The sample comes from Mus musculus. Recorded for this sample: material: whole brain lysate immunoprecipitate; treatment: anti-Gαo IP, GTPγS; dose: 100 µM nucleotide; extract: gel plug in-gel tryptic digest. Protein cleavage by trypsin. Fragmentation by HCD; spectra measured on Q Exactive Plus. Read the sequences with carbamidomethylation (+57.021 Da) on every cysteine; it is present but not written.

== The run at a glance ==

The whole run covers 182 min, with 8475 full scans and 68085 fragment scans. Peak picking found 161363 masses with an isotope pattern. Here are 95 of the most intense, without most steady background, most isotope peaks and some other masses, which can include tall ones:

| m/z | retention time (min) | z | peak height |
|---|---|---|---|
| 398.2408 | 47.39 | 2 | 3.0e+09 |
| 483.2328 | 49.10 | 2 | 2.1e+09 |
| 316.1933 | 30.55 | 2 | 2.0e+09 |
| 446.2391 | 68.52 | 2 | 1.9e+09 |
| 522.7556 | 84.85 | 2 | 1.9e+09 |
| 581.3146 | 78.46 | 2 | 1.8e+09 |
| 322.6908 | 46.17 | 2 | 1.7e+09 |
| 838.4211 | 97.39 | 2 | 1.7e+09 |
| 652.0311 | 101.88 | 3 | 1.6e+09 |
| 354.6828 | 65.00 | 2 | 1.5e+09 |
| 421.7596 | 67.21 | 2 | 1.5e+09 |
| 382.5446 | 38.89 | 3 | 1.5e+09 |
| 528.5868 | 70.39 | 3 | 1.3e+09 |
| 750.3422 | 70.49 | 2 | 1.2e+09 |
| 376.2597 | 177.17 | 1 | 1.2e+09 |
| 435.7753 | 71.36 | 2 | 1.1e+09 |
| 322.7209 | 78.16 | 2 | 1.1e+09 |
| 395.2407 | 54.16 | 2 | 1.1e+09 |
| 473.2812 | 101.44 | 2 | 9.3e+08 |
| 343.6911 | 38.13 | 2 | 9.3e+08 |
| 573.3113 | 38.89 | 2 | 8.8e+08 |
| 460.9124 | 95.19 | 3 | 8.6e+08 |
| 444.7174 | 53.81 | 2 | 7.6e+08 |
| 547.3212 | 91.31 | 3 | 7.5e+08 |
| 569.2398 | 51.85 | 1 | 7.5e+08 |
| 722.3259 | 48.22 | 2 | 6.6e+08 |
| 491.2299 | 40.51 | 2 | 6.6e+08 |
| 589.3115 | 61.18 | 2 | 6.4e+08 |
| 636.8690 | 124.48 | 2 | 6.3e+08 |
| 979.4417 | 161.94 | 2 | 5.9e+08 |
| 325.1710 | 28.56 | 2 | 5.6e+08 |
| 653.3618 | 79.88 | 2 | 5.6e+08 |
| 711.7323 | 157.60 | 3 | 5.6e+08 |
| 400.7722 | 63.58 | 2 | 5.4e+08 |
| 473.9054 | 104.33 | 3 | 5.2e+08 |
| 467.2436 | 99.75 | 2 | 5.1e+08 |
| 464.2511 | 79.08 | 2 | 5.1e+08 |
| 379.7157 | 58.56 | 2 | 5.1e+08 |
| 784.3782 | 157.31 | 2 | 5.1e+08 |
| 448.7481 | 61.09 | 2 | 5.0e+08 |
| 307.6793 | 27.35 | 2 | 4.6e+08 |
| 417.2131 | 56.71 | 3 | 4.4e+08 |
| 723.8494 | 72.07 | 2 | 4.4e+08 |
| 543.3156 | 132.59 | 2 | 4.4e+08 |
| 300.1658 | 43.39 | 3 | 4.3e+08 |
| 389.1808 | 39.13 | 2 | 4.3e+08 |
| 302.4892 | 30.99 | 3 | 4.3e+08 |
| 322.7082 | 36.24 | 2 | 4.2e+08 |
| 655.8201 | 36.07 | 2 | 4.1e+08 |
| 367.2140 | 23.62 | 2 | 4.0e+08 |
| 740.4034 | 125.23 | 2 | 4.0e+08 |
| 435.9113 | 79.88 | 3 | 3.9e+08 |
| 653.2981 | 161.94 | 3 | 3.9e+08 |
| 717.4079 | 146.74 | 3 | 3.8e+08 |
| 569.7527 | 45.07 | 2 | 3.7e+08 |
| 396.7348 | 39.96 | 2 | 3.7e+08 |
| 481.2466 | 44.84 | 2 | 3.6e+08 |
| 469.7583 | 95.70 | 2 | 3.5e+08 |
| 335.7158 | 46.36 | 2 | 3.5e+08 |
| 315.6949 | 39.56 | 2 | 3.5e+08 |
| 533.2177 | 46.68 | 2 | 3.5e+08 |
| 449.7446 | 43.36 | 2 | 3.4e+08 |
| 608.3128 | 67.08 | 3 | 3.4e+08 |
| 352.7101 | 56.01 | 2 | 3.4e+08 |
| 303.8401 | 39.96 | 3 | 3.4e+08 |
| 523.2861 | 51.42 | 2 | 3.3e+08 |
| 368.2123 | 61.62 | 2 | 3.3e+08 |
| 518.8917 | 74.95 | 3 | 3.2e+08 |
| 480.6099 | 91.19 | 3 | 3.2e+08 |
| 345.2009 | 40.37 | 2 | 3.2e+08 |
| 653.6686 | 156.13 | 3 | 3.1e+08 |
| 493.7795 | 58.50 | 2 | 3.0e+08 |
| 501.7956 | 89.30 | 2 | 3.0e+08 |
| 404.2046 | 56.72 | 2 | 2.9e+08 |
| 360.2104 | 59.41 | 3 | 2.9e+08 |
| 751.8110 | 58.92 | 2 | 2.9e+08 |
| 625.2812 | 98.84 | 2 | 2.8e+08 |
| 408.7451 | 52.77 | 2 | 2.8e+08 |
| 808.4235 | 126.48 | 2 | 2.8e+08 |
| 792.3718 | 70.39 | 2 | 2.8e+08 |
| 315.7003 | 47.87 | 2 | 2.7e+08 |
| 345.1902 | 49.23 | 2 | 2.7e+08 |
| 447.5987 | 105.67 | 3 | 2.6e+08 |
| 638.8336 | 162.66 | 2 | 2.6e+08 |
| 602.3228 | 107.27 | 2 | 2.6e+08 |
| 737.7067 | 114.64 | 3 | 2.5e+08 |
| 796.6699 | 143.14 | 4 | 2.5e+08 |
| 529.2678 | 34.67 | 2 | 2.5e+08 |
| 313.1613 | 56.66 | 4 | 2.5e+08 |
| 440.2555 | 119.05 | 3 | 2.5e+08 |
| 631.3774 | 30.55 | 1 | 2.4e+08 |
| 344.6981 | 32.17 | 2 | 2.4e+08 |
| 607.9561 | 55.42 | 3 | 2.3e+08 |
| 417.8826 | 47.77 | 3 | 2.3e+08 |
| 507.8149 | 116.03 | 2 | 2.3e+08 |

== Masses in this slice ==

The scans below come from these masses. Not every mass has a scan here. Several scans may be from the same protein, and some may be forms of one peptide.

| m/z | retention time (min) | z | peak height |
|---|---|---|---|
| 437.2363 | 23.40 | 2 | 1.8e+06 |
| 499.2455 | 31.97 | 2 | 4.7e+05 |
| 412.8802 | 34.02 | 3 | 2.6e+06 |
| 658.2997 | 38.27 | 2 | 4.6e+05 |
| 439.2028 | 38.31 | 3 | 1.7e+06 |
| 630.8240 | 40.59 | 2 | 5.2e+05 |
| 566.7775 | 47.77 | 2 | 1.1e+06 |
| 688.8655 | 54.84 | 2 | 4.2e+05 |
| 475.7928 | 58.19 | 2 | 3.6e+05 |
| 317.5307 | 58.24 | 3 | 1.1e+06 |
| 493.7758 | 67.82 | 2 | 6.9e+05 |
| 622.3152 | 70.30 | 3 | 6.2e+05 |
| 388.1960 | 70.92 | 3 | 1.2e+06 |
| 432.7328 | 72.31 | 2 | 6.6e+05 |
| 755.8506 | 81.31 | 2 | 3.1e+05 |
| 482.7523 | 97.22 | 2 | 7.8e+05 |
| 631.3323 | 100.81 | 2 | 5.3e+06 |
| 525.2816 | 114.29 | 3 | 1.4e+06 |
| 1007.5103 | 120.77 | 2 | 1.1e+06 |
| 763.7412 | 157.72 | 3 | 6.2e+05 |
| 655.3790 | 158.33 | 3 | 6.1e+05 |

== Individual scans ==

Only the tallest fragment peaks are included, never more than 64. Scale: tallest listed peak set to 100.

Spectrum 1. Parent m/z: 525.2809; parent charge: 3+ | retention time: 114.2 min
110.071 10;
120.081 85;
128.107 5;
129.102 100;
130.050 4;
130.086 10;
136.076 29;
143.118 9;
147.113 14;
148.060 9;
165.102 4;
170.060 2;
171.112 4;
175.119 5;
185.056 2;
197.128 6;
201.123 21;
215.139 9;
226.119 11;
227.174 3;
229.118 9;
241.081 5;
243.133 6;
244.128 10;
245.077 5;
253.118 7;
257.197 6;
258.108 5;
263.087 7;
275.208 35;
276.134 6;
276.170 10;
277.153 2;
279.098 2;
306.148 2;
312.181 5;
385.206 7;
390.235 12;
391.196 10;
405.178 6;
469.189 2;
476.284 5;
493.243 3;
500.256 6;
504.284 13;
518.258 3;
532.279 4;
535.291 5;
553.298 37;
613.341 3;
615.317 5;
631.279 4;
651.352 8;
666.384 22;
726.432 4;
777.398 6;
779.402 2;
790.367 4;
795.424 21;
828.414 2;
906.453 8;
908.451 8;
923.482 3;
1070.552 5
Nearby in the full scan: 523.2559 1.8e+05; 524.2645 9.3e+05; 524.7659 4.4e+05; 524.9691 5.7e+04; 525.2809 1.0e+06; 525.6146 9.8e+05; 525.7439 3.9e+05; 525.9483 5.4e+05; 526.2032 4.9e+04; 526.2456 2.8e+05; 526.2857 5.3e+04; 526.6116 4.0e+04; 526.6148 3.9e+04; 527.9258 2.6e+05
Best match: FKDIFQEIYDKK, near certain
From: Isocitrate dehydrogenase [NADP] cytoplasmic (Idh1, O88844)
Labelled peaks:
120.081 F immonium
129.102 y1-H2O
130.086 y1-NH3
136.076 Y immonium
147.113 y1
201.123 DI-CO internal
215.139 EI-CO internal
229.118 DI internal
243.133 EI internal
244.128 b4-NH3^2
257.197 y2-H2O
258.108 QE internal
275.208 y2
276.134 FQ internal
276.170 b2
277.153 y4^2
279.098 YD internal
390.235 y3
391.196 b3
405.178 FQE internal
476.284 a4
504.284 b4
518.258 IFQE internal
535.291 y4-H2O
553.298 y4
651.352 b5
666.384 y5
779.402 b6
795.424 y6
906.453 y7-NH3
908.451 b7
923.482 y7
1070.552 y8

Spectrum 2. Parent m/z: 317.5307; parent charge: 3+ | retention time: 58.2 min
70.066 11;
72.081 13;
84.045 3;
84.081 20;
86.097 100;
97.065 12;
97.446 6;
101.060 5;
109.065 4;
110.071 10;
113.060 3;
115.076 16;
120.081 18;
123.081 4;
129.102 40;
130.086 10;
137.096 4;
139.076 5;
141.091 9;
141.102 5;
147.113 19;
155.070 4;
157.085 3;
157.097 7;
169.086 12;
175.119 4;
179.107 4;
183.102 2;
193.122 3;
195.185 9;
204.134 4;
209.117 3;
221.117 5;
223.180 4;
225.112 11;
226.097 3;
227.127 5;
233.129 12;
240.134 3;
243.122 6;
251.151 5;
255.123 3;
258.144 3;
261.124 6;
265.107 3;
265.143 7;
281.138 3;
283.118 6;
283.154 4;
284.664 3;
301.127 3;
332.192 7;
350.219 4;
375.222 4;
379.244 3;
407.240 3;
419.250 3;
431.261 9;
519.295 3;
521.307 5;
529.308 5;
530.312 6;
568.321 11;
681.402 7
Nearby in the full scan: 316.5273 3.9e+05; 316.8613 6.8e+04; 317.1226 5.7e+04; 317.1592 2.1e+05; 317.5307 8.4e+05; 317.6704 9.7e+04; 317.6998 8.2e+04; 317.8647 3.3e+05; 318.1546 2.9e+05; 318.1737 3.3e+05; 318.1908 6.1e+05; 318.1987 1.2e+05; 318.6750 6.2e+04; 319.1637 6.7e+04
Best match: LGVLHVGQK, near certain
From: Phosphatidylinositol-3-phosphatase SAC1 (Sacm1l, Q9EP69)
Labelled peaks:
72.081 V immonium
84.045 Q-NH3 immonium
84.081 K-NH3 immonium
86.097 L/I immonium
110.071 H immonium
129.102 y1-H2O
130.086 y1-NH3
147.113 y1
258.144 y2-NH3
284.664 y5^2
332.192 y3
350.219 VLH internal
407.240 GVLH internal
419.250 y8^2
431.261 y4
568.321 y5
681.402 y6

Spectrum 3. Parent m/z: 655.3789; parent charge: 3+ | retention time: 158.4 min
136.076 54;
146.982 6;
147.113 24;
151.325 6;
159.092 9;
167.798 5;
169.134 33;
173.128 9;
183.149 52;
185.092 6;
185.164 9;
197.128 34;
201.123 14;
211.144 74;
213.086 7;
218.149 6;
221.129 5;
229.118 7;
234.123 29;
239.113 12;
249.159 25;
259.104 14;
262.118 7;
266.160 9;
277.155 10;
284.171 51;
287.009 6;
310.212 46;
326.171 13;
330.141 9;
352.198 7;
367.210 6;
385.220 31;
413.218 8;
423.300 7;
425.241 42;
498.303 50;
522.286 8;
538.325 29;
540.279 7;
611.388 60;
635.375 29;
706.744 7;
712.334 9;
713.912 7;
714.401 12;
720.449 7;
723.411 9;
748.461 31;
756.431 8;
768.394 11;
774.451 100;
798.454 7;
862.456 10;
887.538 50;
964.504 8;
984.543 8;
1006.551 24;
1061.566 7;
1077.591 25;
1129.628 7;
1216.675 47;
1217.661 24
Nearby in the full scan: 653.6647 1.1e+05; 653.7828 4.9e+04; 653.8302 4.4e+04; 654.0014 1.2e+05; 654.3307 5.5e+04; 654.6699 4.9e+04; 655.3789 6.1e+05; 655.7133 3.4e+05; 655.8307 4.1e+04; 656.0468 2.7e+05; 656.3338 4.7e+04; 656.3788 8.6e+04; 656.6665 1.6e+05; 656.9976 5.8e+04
Best match: LPVIDPISGNALYILTHK, near certain
From: 5'-AMP-activated protein kinase subunit gamma-2 (Prkag2, Q91WG5)
Labelled peaks:
136.076 Y immonium
147.113 y1
169.134 PV-CO internal
173.128 IS-CO internal
183.149 a2
185.092 DP-CO internal
197.128 PV internal
201.123 IS internal
211.144 b2
213.086 DP internal
229.118 ID internal
239.113 TH internal
249.159 LY-CO internal
259.104 SGN internal
266.160 y2-H2O
277.155 LY internal
284.171 y2
310.212 b3
326.171 IDP internal
330.141 SGNA internal
352.198 LTH internal
367.210 y3-H2O
385.220 y3
423.300 b4
425.241 PVID internal
498.303 y4
538.325 b5
540.279 PISGNA internal
611.388 y5
635.375 b6
713.912 y13^2
748.461 b7
756.431 y6-H2O
774.451 y6
887.538 y7
1006.551 b10
1077.591 b11
1129.628 y10
1216.675 y11

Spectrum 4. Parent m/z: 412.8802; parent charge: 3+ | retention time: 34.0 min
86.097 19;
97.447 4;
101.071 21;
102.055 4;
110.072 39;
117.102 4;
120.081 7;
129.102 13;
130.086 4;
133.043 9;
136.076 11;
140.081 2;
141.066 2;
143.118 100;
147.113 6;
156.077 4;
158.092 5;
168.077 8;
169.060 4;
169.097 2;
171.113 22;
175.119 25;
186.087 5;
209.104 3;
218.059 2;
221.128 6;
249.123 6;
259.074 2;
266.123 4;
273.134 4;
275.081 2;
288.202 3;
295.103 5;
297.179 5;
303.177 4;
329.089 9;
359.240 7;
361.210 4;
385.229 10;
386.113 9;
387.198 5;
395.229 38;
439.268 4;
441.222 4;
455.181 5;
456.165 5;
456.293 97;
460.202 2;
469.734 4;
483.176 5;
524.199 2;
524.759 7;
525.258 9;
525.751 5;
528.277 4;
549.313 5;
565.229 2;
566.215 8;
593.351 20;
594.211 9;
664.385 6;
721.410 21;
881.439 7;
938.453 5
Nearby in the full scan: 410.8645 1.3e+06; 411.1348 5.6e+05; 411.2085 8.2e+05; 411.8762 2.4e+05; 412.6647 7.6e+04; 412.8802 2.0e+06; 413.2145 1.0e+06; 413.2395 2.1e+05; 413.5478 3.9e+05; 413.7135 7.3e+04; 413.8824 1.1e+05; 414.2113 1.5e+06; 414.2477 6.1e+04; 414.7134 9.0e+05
Best match: AVQGCGAHPAIR, near certain
From: Neurofibromin (Nf1, Q04690)
Labelled peaks:
86.097 L/I immonium
101.071 Q immonium
110.072 H immonium
133.043 C(cam) immonium
143.118 a2
158.092 y1-NH3
169.097 PA internal
171.113 b2
175.119 y1
186.087 QG internal
209.104 AH internal
218.059 GC internal
266.123 GAH internal
275.081 GCG internal
288.202 y2
297.179 y5^2
359.240 y3
361.210 y7^2
439.268 y4-NH3
441.222 y8^2
456.293 y4
469.734 y9^2
593.351 y5
664.385 y6
721.410 y7
881.439 y8
938.453 y9

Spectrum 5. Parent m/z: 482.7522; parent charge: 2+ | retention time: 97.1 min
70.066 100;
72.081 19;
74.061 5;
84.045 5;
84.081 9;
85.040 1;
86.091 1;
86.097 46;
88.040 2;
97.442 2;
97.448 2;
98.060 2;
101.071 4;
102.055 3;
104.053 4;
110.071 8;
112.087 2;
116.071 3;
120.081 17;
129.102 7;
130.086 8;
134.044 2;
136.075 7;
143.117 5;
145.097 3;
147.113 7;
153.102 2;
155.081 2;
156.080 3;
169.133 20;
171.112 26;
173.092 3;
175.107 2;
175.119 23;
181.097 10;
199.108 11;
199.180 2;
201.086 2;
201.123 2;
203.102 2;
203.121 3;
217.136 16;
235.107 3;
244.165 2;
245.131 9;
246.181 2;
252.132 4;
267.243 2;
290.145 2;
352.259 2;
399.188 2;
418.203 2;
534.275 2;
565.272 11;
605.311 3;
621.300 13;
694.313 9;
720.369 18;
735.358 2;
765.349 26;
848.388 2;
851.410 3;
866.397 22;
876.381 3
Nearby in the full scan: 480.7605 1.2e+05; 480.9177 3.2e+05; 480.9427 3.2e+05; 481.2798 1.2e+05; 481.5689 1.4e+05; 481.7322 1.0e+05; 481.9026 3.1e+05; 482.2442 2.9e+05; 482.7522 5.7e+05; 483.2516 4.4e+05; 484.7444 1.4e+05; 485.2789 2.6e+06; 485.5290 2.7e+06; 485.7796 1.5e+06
Best match: LMVSMLDR, near certain
From: Sorcin (Sri, Q6P069)
Labelled peaks:
72.081 V immonium
86.097 L/I immonium
88.040 D immonium
104.053 M immonium
112.087 R-NH3 immonium
175.119 y1
217.136 a2
245.131 b2
290.145 y2
534.275 y4
621.300 y5
720.369 y6
851.410 y7

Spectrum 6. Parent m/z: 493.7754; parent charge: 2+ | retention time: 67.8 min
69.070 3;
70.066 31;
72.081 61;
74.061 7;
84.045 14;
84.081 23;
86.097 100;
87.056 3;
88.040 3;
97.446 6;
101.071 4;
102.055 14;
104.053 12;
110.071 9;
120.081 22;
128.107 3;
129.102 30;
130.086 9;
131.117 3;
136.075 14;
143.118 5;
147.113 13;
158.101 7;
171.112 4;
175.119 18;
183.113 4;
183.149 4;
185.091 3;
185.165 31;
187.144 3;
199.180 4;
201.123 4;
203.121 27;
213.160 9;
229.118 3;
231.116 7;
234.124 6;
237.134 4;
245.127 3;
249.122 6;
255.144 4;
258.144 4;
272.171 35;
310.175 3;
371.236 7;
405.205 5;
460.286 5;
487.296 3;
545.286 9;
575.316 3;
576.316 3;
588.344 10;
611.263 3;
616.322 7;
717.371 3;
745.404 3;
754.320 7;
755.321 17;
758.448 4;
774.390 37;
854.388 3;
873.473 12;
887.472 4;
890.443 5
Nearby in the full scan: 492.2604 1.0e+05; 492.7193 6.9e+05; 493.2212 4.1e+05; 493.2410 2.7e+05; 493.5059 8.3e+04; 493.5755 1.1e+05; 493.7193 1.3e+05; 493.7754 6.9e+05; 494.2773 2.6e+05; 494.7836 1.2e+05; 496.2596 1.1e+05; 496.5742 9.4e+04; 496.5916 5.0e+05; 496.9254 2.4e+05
Best match: VLGTALCPR, near certain
From: Dystrophia myotonica WD repeat-containing protein (Dmwd, Q08274)
Labelled peaks:
70.066 P immonium
72.081 V immonium
74.061 T immonium
86.097 L/I immonium
143.118 LG-CO internal
171.112 LG internal
175.119 y1
185.165 a2
213.160 b2
255.144 y2-NH3
272.171 y2
545.286 y4
616.322 y5
717.371 y6
774.390 y7
887.472 y8

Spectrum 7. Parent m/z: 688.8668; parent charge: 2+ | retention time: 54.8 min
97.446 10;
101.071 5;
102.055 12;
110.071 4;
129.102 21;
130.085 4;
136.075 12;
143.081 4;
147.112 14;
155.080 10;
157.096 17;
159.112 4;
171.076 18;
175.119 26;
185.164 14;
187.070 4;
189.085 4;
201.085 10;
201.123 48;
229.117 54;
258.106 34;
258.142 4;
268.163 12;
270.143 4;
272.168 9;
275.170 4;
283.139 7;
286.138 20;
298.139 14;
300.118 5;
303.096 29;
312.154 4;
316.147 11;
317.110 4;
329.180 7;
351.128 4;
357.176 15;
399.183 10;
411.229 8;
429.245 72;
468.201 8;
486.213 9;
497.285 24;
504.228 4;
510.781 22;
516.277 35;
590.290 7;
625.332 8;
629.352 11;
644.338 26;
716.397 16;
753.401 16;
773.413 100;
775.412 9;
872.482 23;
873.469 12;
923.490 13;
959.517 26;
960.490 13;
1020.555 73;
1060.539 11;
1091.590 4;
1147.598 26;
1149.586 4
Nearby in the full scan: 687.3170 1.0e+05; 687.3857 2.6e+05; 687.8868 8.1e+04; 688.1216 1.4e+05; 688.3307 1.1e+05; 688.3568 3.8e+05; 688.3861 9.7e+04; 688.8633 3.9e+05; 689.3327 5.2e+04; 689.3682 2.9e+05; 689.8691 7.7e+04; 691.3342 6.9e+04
Best match: VGEAPGLQQPQPR, near certain
From: Tyrosine-protein kinase ABL2 (Abl2, Q4JIM5)
Labelled peaks:
101.071 Q immonium
102.055 E immonium
129.102 a2
157.096 b2
175.119 y1
258.106 GEA internal
258.142 a3
268.163 PGL internal
272.168 y2
286.138 b3
298.139 EAP internal
329.180 a4
357.176 b4
497.285 y4
510.781 y9^2
625.332 y5
753.401 y6
923.490 y8
960.490 b10-NH3
1020.555 y9
1091.590 y10

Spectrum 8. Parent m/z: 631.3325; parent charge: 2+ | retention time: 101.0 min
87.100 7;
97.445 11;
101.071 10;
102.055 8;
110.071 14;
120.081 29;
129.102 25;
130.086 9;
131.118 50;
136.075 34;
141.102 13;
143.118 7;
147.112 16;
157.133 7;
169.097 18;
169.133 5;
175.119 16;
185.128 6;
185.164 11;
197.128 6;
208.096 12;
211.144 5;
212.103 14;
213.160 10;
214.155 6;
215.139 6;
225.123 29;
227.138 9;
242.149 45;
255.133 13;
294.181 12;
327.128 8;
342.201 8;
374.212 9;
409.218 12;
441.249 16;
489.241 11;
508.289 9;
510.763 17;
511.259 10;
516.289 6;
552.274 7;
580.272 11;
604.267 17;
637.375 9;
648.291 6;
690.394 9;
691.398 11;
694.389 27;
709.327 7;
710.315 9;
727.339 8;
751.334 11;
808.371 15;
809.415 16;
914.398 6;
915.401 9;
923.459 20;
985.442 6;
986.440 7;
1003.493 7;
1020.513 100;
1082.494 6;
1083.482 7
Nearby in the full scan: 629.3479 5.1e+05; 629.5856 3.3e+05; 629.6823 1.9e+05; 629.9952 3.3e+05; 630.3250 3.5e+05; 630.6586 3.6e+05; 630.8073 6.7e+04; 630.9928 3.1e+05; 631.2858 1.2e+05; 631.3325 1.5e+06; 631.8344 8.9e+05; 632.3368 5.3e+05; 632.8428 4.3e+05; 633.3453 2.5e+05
Best match: IQPNDGPVFFK, near certain
From: CB1 cannabinoid receptor-interacting protein 1 (Cnrip1, Q5M8N0)
Labelled peaks:
101.071 Q immonium
120.081 F immonium
129.102 y1-H2O
130.086 y1-NH3
147.112 y1
214.155 a2
225.123 b2-NH3
242.149 b2
294.181 y2
327.128 PND internal
441.249 y3
510.763 y9^2
580.272 PNDGPV internal
637.375 y5
694.389 y6
809.415 y7
923.459 y8
1003.493 y9-NH3
1020.513 y9

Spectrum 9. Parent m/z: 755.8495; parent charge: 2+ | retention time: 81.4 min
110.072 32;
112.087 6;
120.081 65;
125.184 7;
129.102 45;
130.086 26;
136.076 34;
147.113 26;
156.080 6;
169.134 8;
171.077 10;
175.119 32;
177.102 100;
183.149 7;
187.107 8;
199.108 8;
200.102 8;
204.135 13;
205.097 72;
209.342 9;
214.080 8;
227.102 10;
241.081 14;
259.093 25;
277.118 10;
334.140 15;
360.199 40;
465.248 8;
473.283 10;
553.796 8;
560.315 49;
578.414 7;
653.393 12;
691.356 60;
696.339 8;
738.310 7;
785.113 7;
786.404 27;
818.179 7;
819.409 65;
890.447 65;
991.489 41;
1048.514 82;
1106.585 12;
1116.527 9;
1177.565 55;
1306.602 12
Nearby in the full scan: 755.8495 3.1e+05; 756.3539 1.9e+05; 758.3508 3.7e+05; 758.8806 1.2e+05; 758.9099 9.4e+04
Best match: GFEEGTAQMSLGQR, near certain
From: Peptidyl-prolyl cis-trans isomerase FKBP1B (Fkbp1b, Q9Z2I2)
Labelled peaks:
112.087 R-NH3 immonium
120.081 F immonium
175.119 y1
177.102 a2
200.102 AQ internal
205.097 b2
241.081 EE-H2O internal
259.093 EE internal
277.118 FE internal
334.140 b3
360.199 y3
473.283 y4
560.315 y5
691.356 y6
819.409 y7
890.447 y8
991.489 y9
1048.514 y10
1177.565 y11
1306.602 y12

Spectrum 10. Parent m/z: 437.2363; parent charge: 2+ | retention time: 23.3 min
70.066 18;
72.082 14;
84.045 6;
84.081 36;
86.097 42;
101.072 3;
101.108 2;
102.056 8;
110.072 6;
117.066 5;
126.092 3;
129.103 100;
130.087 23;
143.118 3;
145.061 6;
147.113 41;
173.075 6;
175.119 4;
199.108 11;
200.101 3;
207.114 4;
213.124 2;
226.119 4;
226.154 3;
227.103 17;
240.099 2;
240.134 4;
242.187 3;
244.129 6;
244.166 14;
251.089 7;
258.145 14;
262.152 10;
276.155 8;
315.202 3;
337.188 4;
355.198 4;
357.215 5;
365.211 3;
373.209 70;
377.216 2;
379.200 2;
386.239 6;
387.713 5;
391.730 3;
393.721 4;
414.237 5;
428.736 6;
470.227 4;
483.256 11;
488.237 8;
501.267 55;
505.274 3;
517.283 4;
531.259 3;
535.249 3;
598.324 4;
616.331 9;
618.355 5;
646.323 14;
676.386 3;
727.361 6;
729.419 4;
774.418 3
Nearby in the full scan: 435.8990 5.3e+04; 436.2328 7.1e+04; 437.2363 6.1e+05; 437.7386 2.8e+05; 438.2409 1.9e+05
Best match: SGLKDPEK, near certain
From: D-beta-hydroxybutyrate dehydrogenase, mitochondrial (Bdh1, Q80XN0)
Labelled peaks:
70.066 P immonium
84.045 E-H2O immonium
84.081 K-NH3 immonium
86.097 L/I immonium
101.108 K immonium
102.056 E immonium
117.066 a2
129.103 y1-H2O
130.087 y1-NH3
145.061 b2
147.113 y1
199.108 PE-CO internal
227.103 PE internal
240.134 b3-H2O
242.187 LK internal
244.129 KD internal
258.145 b3
276.155 y2
355.198 y3-H2O
357.215 LKD internal
365.211 y6^2
373.209 y3
386.239 b4
393.721 y7^2
414.237 GLKD internal
470.227 y4-H2O
483.256 b5-H2O
488.237 y4
501.267 b5
598.324 b6
616.331 y5
727.361 b7
729.419 y6

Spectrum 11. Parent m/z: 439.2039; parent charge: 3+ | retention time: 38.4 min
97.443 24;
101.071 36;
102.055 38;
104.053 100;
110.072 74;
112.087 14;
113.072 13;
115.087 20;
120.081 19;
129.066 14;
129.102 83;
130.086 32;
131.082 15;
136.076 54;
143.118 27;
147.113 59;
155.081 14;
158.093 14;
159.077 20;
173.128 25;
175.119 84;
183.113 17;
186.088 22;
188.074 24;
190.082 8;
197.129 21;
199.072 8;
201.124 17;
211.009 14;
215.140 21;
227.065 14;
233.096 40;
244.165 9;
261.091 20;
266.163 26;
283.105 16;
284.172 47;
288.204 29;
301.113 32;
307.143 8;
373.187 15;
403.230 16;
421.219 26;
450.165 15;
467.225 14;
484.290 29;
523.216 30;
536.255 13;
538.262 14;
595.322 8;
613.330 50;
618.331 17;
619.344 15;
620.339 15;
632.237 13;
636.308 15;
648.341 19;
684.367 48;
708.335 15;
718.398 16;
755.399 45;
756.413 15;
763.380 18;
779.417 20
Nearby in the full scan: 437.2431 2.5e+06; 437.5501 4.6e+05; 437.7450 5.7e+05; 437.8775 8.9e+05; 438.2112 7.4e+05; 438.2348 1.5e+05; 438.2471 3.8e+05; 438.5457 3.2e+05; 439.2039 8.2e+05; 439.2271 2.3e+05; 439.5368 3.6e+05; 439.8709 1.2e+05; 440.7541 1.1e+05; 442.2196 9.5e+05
Best match: MEDGQAAESLHK, near certain
From: Neurofibromin (Nf1, Q04690)
Labelled peaks:
101.071 Q immonium
102.055 E immonium
104.053 M immonium
110.072 H immonium
129.102 y1-H2O
130.086 y1-NH3
147.113 y1
233.096 a2
261.091 b2
266.163 y2-H2O
284.172 y2
301.113 DGQ internal
467.225 ESLH internal
484.290 y4
595.322 y5-H2O
613.330 y5
632.237 b6
684.367 y6
755.399 y7

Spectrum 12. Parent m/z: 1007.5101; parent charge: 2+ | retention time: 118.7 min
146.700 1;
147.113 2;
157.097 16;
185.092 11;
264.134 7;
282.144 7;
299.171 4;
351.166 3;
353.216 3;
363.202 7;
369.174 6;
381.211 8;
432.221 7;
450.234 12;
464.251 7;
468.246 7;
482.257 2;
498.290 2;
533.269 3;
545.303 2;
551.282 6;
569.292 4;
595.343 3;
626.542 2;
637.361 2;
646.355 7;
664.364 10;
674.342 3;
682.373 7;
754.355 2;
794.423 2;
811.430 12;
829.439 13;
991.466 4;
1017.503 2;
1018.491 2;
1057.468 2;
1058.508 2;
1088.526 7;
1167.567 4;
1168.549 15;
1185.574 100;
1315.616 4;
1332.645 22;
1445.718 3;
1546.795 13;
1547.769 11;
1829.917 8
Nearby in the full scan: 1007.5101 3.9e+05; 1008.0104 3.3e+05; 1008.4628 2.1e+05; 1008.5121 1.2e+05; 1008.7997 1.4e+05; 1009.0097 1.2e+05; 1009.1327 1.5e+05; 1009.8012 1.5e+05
Best match: IAPESAIKFMAYEQ(deam)MKR, likely
From: Mitochondrial adenyl nucleotide antiporter SLC25A25 (Slc25a25, A2ASZ8), if the peptide is right
Labelled peaks:
551.282 b6-H2O
569.292 b6
664.364 b7-H2O
674.342 y5-H2O
682.373 b7
1057.468 y8
1315.616 y10-NH3
1332.645 y10
1445.718 y11
1829.917 y15

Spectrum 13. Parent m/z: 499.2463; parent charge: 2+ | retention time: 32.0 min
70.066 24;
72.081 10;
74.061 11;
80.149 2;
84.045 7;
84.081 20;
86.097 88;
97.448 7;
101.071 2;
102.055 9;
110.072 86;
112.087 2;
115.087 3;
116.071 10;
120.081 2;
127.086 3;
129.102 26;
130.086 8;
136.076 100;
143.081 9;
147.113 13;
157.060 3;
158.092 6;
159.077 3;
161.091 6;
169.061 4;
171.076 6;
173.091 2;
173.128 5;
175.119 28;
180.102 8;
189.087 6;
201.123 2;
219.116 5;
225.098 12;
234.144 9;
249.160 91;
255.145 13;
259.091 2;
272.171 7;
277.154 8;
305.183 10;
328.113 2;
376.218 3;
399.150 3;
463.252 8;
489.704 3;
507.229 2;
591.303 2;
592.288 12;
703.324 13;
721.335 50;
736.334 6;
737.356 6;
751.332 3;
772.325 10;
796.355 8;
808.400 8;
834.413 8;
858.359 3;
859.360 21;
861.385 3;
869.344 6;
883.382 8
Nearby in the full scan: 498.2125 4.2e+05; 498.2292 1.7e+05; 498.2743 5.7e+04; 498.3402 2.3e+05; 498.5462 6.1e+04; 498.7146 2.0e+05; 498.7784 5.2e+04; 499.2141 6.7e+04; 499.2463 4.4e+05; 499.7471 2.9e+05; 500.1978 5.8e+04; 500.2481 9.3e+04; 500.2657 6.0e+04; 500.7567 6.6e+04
Best match: YIEESAASK, near certain
From: Mitochondrial proton/calcium exchanger protein (Letm1, Q9Z2I0)
Labelled peaks:
84.045 E-H2O immonium
84.081 K-NH3 immonium
86.097 L/I immonium
102.055 E immonium
115.087 AA-CO internal
129.102 y1-H2O
130.086 y1-NH3
136.076 Y immonium
143.081 AA internal
147.113 y1
159.077 SA internal
180.102 y4-NH3^2
234.144 y2
249.160 a2
259.091 EE internal
277.154 b2
305.183 y3
376.218 y4
463.252 y5
592.288 y6
703.324 y7-H2O
721.335 y7
834.413 y8

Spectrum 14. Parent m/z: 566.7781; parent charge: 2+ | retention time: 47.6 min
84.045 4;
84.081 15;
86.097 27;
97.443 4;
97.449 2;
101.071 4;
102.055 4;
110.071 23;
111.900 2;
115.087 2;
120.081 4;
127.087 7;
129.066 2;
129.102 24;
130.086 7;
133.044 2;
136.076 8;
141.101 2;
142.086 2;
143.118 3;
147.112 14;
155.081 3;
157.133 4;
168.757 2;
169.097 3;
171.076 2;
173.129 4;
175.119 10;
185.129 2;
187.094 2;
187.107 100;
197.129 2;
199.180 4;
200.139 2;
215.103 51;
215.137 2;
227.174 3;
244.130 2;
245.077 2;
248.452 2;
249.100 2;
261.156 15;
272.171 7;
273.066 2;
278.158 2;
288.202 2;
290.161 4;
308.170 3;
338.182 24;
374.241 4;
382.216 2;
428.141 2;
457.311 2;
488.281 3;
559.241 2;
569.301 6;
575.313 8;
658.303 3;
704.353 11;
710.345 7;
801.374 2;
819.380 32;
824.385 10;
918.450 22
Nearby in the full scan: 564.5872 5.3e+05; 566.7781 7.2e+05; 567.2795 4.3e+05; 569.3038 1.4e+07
Best match: DVVDESNINK, near certain
From: Neurofibromin (Nf1, Q04690)
Labelled peaks:
84.045 E-H2O immonium
84.081 K-NH3 immonium
86.097 L/I immonium
102.055 E immonium
129.102 y1-H2O
130.086 y1-NH3
147.112 y1
187.107 a2
215.103 b2
244.130 y2-NH3
245.077 DE internal
261.156 y2
374.241 y3
488.281 y4
575.313 y5
704.353 y6
801.374 y7-H2O
819.380 y7
918.450 y8

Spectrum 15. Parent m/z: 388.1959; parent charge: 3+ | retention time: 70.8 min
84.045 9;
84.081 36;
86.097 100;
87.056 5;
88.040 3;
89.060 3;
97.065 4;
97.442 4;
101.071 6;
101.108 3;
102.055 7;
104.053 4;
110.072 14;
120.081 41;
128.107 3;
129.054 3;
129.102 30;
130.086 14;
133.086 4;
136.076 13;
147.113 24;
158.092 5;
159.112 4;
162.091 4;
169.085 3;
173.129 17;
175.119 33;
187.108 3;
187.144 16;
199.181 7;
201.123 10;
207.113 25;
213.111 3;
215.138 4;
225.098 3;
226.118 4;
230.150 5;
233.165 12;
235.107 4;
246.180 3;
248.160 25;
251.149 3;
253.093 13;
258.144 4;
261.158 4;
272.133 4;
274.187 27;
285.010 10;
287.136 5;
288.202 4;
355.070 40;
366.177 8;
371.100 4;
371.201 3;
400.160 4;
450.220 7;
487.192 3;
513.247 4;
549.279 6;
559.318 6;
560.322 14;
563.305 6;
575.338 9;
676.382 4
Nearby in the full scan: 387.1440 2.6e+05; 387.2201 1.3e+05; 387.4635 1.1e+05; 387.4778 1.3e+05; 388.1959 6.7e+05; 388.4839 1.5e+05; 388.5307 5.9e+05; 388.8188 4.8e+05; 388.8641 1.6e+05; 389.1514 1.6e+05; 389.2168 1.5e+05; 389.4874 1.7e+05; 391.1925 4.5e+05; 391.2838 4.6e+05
Best match: SFDHLISDTK, near certain
From: Neurofibromin (Nf1, Q04690)
Labelled peaks:
84.081 K-NH3 immonium
86.097 L/I immonium
88.040 D immonium
101.108 K immonium
110.072 H immonium
120.081 F immonium
129.102 y1-H2O
130.086 y1-NH3
147.113 y1
207.113 a2
230.150 y2-H2O
235.107 b2
248.160 y2
366.177 DHL internal
400.160 FDH internal
450.220 y4
487.192 b4
513.247 FDHL internal
563.305 y5
676.382 y6

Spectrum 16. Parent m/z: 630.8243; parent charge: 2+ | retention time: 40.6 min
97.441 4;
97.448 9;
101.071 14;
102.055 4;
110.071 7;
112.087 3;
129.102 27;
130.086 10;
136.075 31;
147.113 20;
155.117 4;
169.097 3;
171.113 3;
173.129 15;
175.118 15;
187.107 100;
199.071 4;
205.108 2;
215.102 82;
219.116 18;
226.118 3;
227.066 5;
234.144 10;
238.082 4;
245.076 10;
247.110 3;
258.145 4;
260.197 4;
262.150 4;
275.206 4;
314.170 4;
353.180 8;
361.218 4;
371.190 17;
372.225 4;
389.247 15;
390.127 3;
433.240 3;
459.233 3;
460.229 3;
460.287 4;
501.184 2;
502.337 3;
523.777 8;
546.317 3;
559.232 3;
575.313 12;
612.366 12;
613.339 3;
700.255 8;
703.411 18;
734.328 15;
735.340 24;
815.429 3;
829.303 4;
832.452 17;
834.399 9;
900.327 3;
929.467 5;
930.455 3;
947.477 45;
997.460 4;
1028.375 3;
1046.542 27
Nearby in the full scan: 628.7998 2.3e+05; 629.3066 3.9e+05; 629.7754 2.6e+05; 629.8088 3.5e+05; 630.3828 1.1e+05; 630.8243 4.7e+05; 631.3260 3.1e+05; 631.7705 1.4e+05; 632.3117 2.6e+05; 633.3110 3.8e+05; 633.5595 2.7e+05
Compared with scan 14, this peptide measures about 128.09 Da heavier. Recurring here: that scan's b2 and y1. Moved by the same mass: that scan's y2 to 389.247 (y3 here), y3 to 502.337 (y4 here), y5 to 703.411 (y6 here), y6 to 832.452 (y7 here), y7 to 947.477 (y8 here).
Best match: DVVDESNINKK, near certain
From: Neurofibromin (Nf1, Q04690)
Labelled peaks:
102.055 E immonium
129.102 y1-H2O
130.086 y1-NH3
147.113 y1
187.107 a2
215.102 b2
227.066 DE-H2O internal
245.076 DE internal
275.206 y2
314.170 b3
372.225 y3-NH3
389.247 y3
502.337 y4
523.777 y9^2
703.411 y6
815.429 y7-NH3
832.452 y7
929.467 y8-H2O
930.455 y8-NH3
947.477 y8
1046.542 y9

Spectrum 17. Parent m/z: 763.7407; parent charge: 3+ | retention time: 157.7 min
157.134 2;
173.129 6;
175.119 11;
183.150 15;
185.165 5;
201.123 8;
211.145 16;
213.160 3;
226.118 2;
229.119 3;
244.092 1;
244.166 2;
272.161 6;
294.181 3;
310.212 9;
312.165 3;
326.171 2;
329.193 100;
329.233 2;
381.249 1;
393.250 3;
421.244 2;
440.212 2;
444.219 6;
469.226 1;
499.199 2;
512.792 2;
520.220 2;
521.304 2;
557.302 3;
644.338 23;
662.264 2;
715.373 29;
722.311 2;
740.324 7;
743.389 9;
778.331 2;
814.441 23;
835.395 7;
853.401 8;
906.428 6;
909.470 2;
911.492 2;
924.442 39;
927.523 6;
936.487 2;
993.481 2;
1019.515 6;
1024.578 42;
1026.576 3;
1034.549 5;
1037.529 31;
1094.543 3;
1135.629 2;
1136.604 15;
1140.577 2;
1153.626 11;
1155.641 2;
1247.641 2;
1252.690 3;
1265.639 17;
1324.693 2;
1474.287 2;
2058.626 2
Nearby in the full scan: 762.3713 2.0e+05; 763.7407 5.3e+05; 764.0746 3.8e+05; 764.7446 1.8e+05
Best match: EVEHSGTLALVEPLVASLDPGR, near certain
From: NAD(+) hydrolase SARM1 (Sarm1, Q6PDS3)
Labelled peaks:
175.119 y1
183.150 PL-CO internal
185.165 LV-CO internal
201.123 a2
211.145 PL internal
213.160 LV internal
229.119 b2
272.161 GTL internal
310.212 PLV internal
312.165 y3-NH3
326.171 VEP internal
329.193 y3
381.249 PLVA internal
444.219 y4
512.792 y10^2
557.302 y5
644.338 y6
715.373 y7
722.311 b7-H2O
740.324 b7
814.441 y8
835.395 b8-H2O
853.401 b8
906.428 b9-H2O
924.442 b9
927.523 y9
1019.515 b10-H2O
1024.578 y10
1037.529 b10
1136.604 b11
1153.626 y11
1247.641 b12-H2O
1252.690 y12
1265.639 b12

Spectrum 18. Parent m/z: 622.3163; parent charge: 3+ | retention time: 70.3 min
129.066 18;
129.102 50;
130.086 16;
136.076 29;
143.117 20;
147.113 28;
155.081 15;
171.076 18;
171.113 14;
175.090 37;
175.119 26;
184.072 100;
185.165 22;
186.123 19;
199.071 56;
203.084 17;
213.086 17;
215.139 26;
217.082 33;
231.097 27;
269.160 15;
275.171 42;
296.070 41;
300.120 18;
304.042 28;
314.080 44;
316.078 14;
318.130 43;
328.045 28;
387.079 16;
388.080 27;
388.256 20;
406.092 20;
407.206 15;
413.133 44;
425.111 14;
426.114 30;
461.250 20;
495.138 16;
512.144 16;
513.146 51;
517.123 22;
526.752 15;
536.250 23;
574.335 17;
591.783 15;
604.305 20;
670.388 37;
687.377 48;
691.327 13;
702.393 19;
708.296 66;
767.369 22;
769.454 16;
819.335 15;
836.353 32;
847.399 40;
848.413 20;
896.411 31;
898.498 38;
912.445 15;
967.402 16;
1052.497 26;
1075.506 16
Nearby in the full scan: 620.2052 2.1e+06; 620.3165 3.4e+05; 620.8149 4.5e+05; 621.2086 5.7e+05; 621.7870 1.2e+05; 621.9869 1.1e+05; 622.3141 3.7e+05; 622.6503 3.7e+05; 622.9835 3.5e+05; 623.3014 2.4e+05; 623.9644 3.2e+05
Best match: KIKGGSVVEMQGDEMTR, very likely
From: a variant or close relative of Isocitrate dehydrogenase [NADP] cytoplasmic (Idh1, O88844)
Labelled peaks:
175.119 y1
407.206 y3
536.250 y4
708.296 y6
819.335 y7-NH3
836.353 y7
967.402 y8

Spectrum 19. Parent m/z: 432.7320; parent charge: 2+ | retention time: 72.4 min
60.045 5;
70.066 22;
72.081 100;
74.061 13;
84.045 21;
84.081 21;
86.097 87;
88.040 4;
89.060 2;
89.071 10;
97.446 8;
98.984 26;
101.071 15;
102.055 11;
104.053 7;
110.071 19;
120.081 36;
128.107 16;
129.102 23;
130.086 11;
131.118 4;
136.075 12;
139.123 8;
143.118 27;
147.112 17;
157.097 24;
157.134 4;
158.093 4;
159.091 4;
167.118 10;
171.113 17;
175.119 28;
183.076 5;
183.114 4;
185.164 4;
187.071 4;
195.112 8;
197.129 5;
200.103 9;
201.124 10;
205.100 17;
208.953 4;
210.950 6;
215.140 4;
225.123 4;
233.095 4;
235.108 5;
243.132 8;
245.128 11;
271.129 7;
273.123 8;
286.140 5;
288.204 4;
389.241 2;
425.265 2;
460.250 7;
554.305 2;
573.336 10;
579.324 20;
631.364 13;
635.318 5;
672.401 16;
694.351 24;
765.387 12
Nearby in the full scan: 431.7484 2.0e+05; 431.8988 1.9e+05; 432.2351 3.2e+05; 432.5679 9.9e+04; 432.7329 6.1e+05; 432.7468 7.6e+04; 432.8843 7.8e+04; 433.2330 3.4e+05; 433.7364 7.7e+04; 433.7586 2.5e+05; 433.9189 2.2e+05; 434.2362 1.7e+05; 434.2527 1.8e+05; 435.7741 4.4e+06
Best match: VADFGLSR, toss-up
From: Tyrosine-protein kinase ABL2 (Abl2, Q4JIM5) (or a close relative), if the peptide is right
Labelled peaks:
60.045 S immonium
72.081 V immonium
86.097 L/I immonium
88.040 D immonium
120.081 F immonium
143.118 a2
158.093 y1-NH3
171.113 b2
175.119 y1
183.114 LS-H2O internal
187.071 AD internal
201.124 LS internal
286.140 b3
579.324 y5
694.351 y6
765.387 y7

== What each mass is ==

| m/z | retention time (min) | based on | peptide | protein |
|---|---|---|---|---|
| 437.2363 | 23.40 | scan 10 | SGLKDPEK | Bdh1 |
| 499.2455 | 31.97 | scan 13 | YIEESAASK | Letm1 |
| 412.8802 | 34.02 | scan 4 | AVQGCGAHPAIR | Nf1 |
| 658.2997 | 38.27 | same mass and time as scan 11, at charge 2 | MEDGQAAESLHK | Nf1 |
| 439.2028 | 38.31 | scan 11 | MEDGQAAESLHK | Nf1 |
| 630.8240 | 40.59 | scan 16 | DVVDESNINKK | Nf1 |
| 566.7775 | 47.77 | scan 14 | DVVDESNINK | Nf1 |
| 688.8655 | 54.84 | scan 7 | VGEAPGLQQPQPR | Abl2 |
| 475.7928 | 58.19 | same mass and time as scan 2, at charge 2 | LGVLHVGQK | Sacm1l |
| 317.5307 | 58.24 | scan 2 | LGVLHVGQK | Sacm1l |
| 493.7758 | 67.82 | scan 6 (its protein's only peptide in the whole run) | VLGTALCPR | Dmwd (rests on one peptide) |
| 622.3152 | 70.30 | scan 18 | KIKGGSVVEMQGDEMTR | a variant or close relative of Idh1 |
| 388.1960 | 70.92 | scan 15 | SFDHLISDTK | Nf1 |
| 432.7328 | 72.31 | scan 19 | VADFGLSR (uncertain) | Abl2 (or a close relative), if the peptide is right |
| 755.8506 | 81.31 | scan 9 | GFEEGTAQMSLGQR | Fkbp1b |
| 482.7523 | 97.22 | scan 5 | LMVSMLDR | Sri |
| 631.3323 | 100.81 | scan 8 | IQPNDGPVFFK | Cnrip1 |
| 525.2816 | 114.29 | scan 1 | FKDIFQEIYDKK | Idh1 |
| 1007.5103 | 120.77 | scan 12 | IAPESAIKFMAYEQ(deam)MKR (uncertain) | Slc25a25, if the peptide is right |
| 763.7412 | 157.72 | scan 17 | EVEHSGTLALVEPLVASLDPGR | Sarm1 |
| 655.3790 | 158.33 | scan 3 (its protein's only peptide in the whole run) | LPVIDPISGNALYILTHK | Prkag2 (rests on one peptide) |

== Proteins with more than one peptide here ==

- Scans 1 and 18: 2 peptides of Isocitrate dehydrogenase [NADP] cytoplasmic (Idh1, O88844) or of its close relatives.
- Scans 4, 11, 14, 15 and 16: 5 peptides of Neurofibromin (Nf1, Q04690). These scans cover residues 287-297, 450-461, 801-812 and 2545-2554 of its 2841 residues.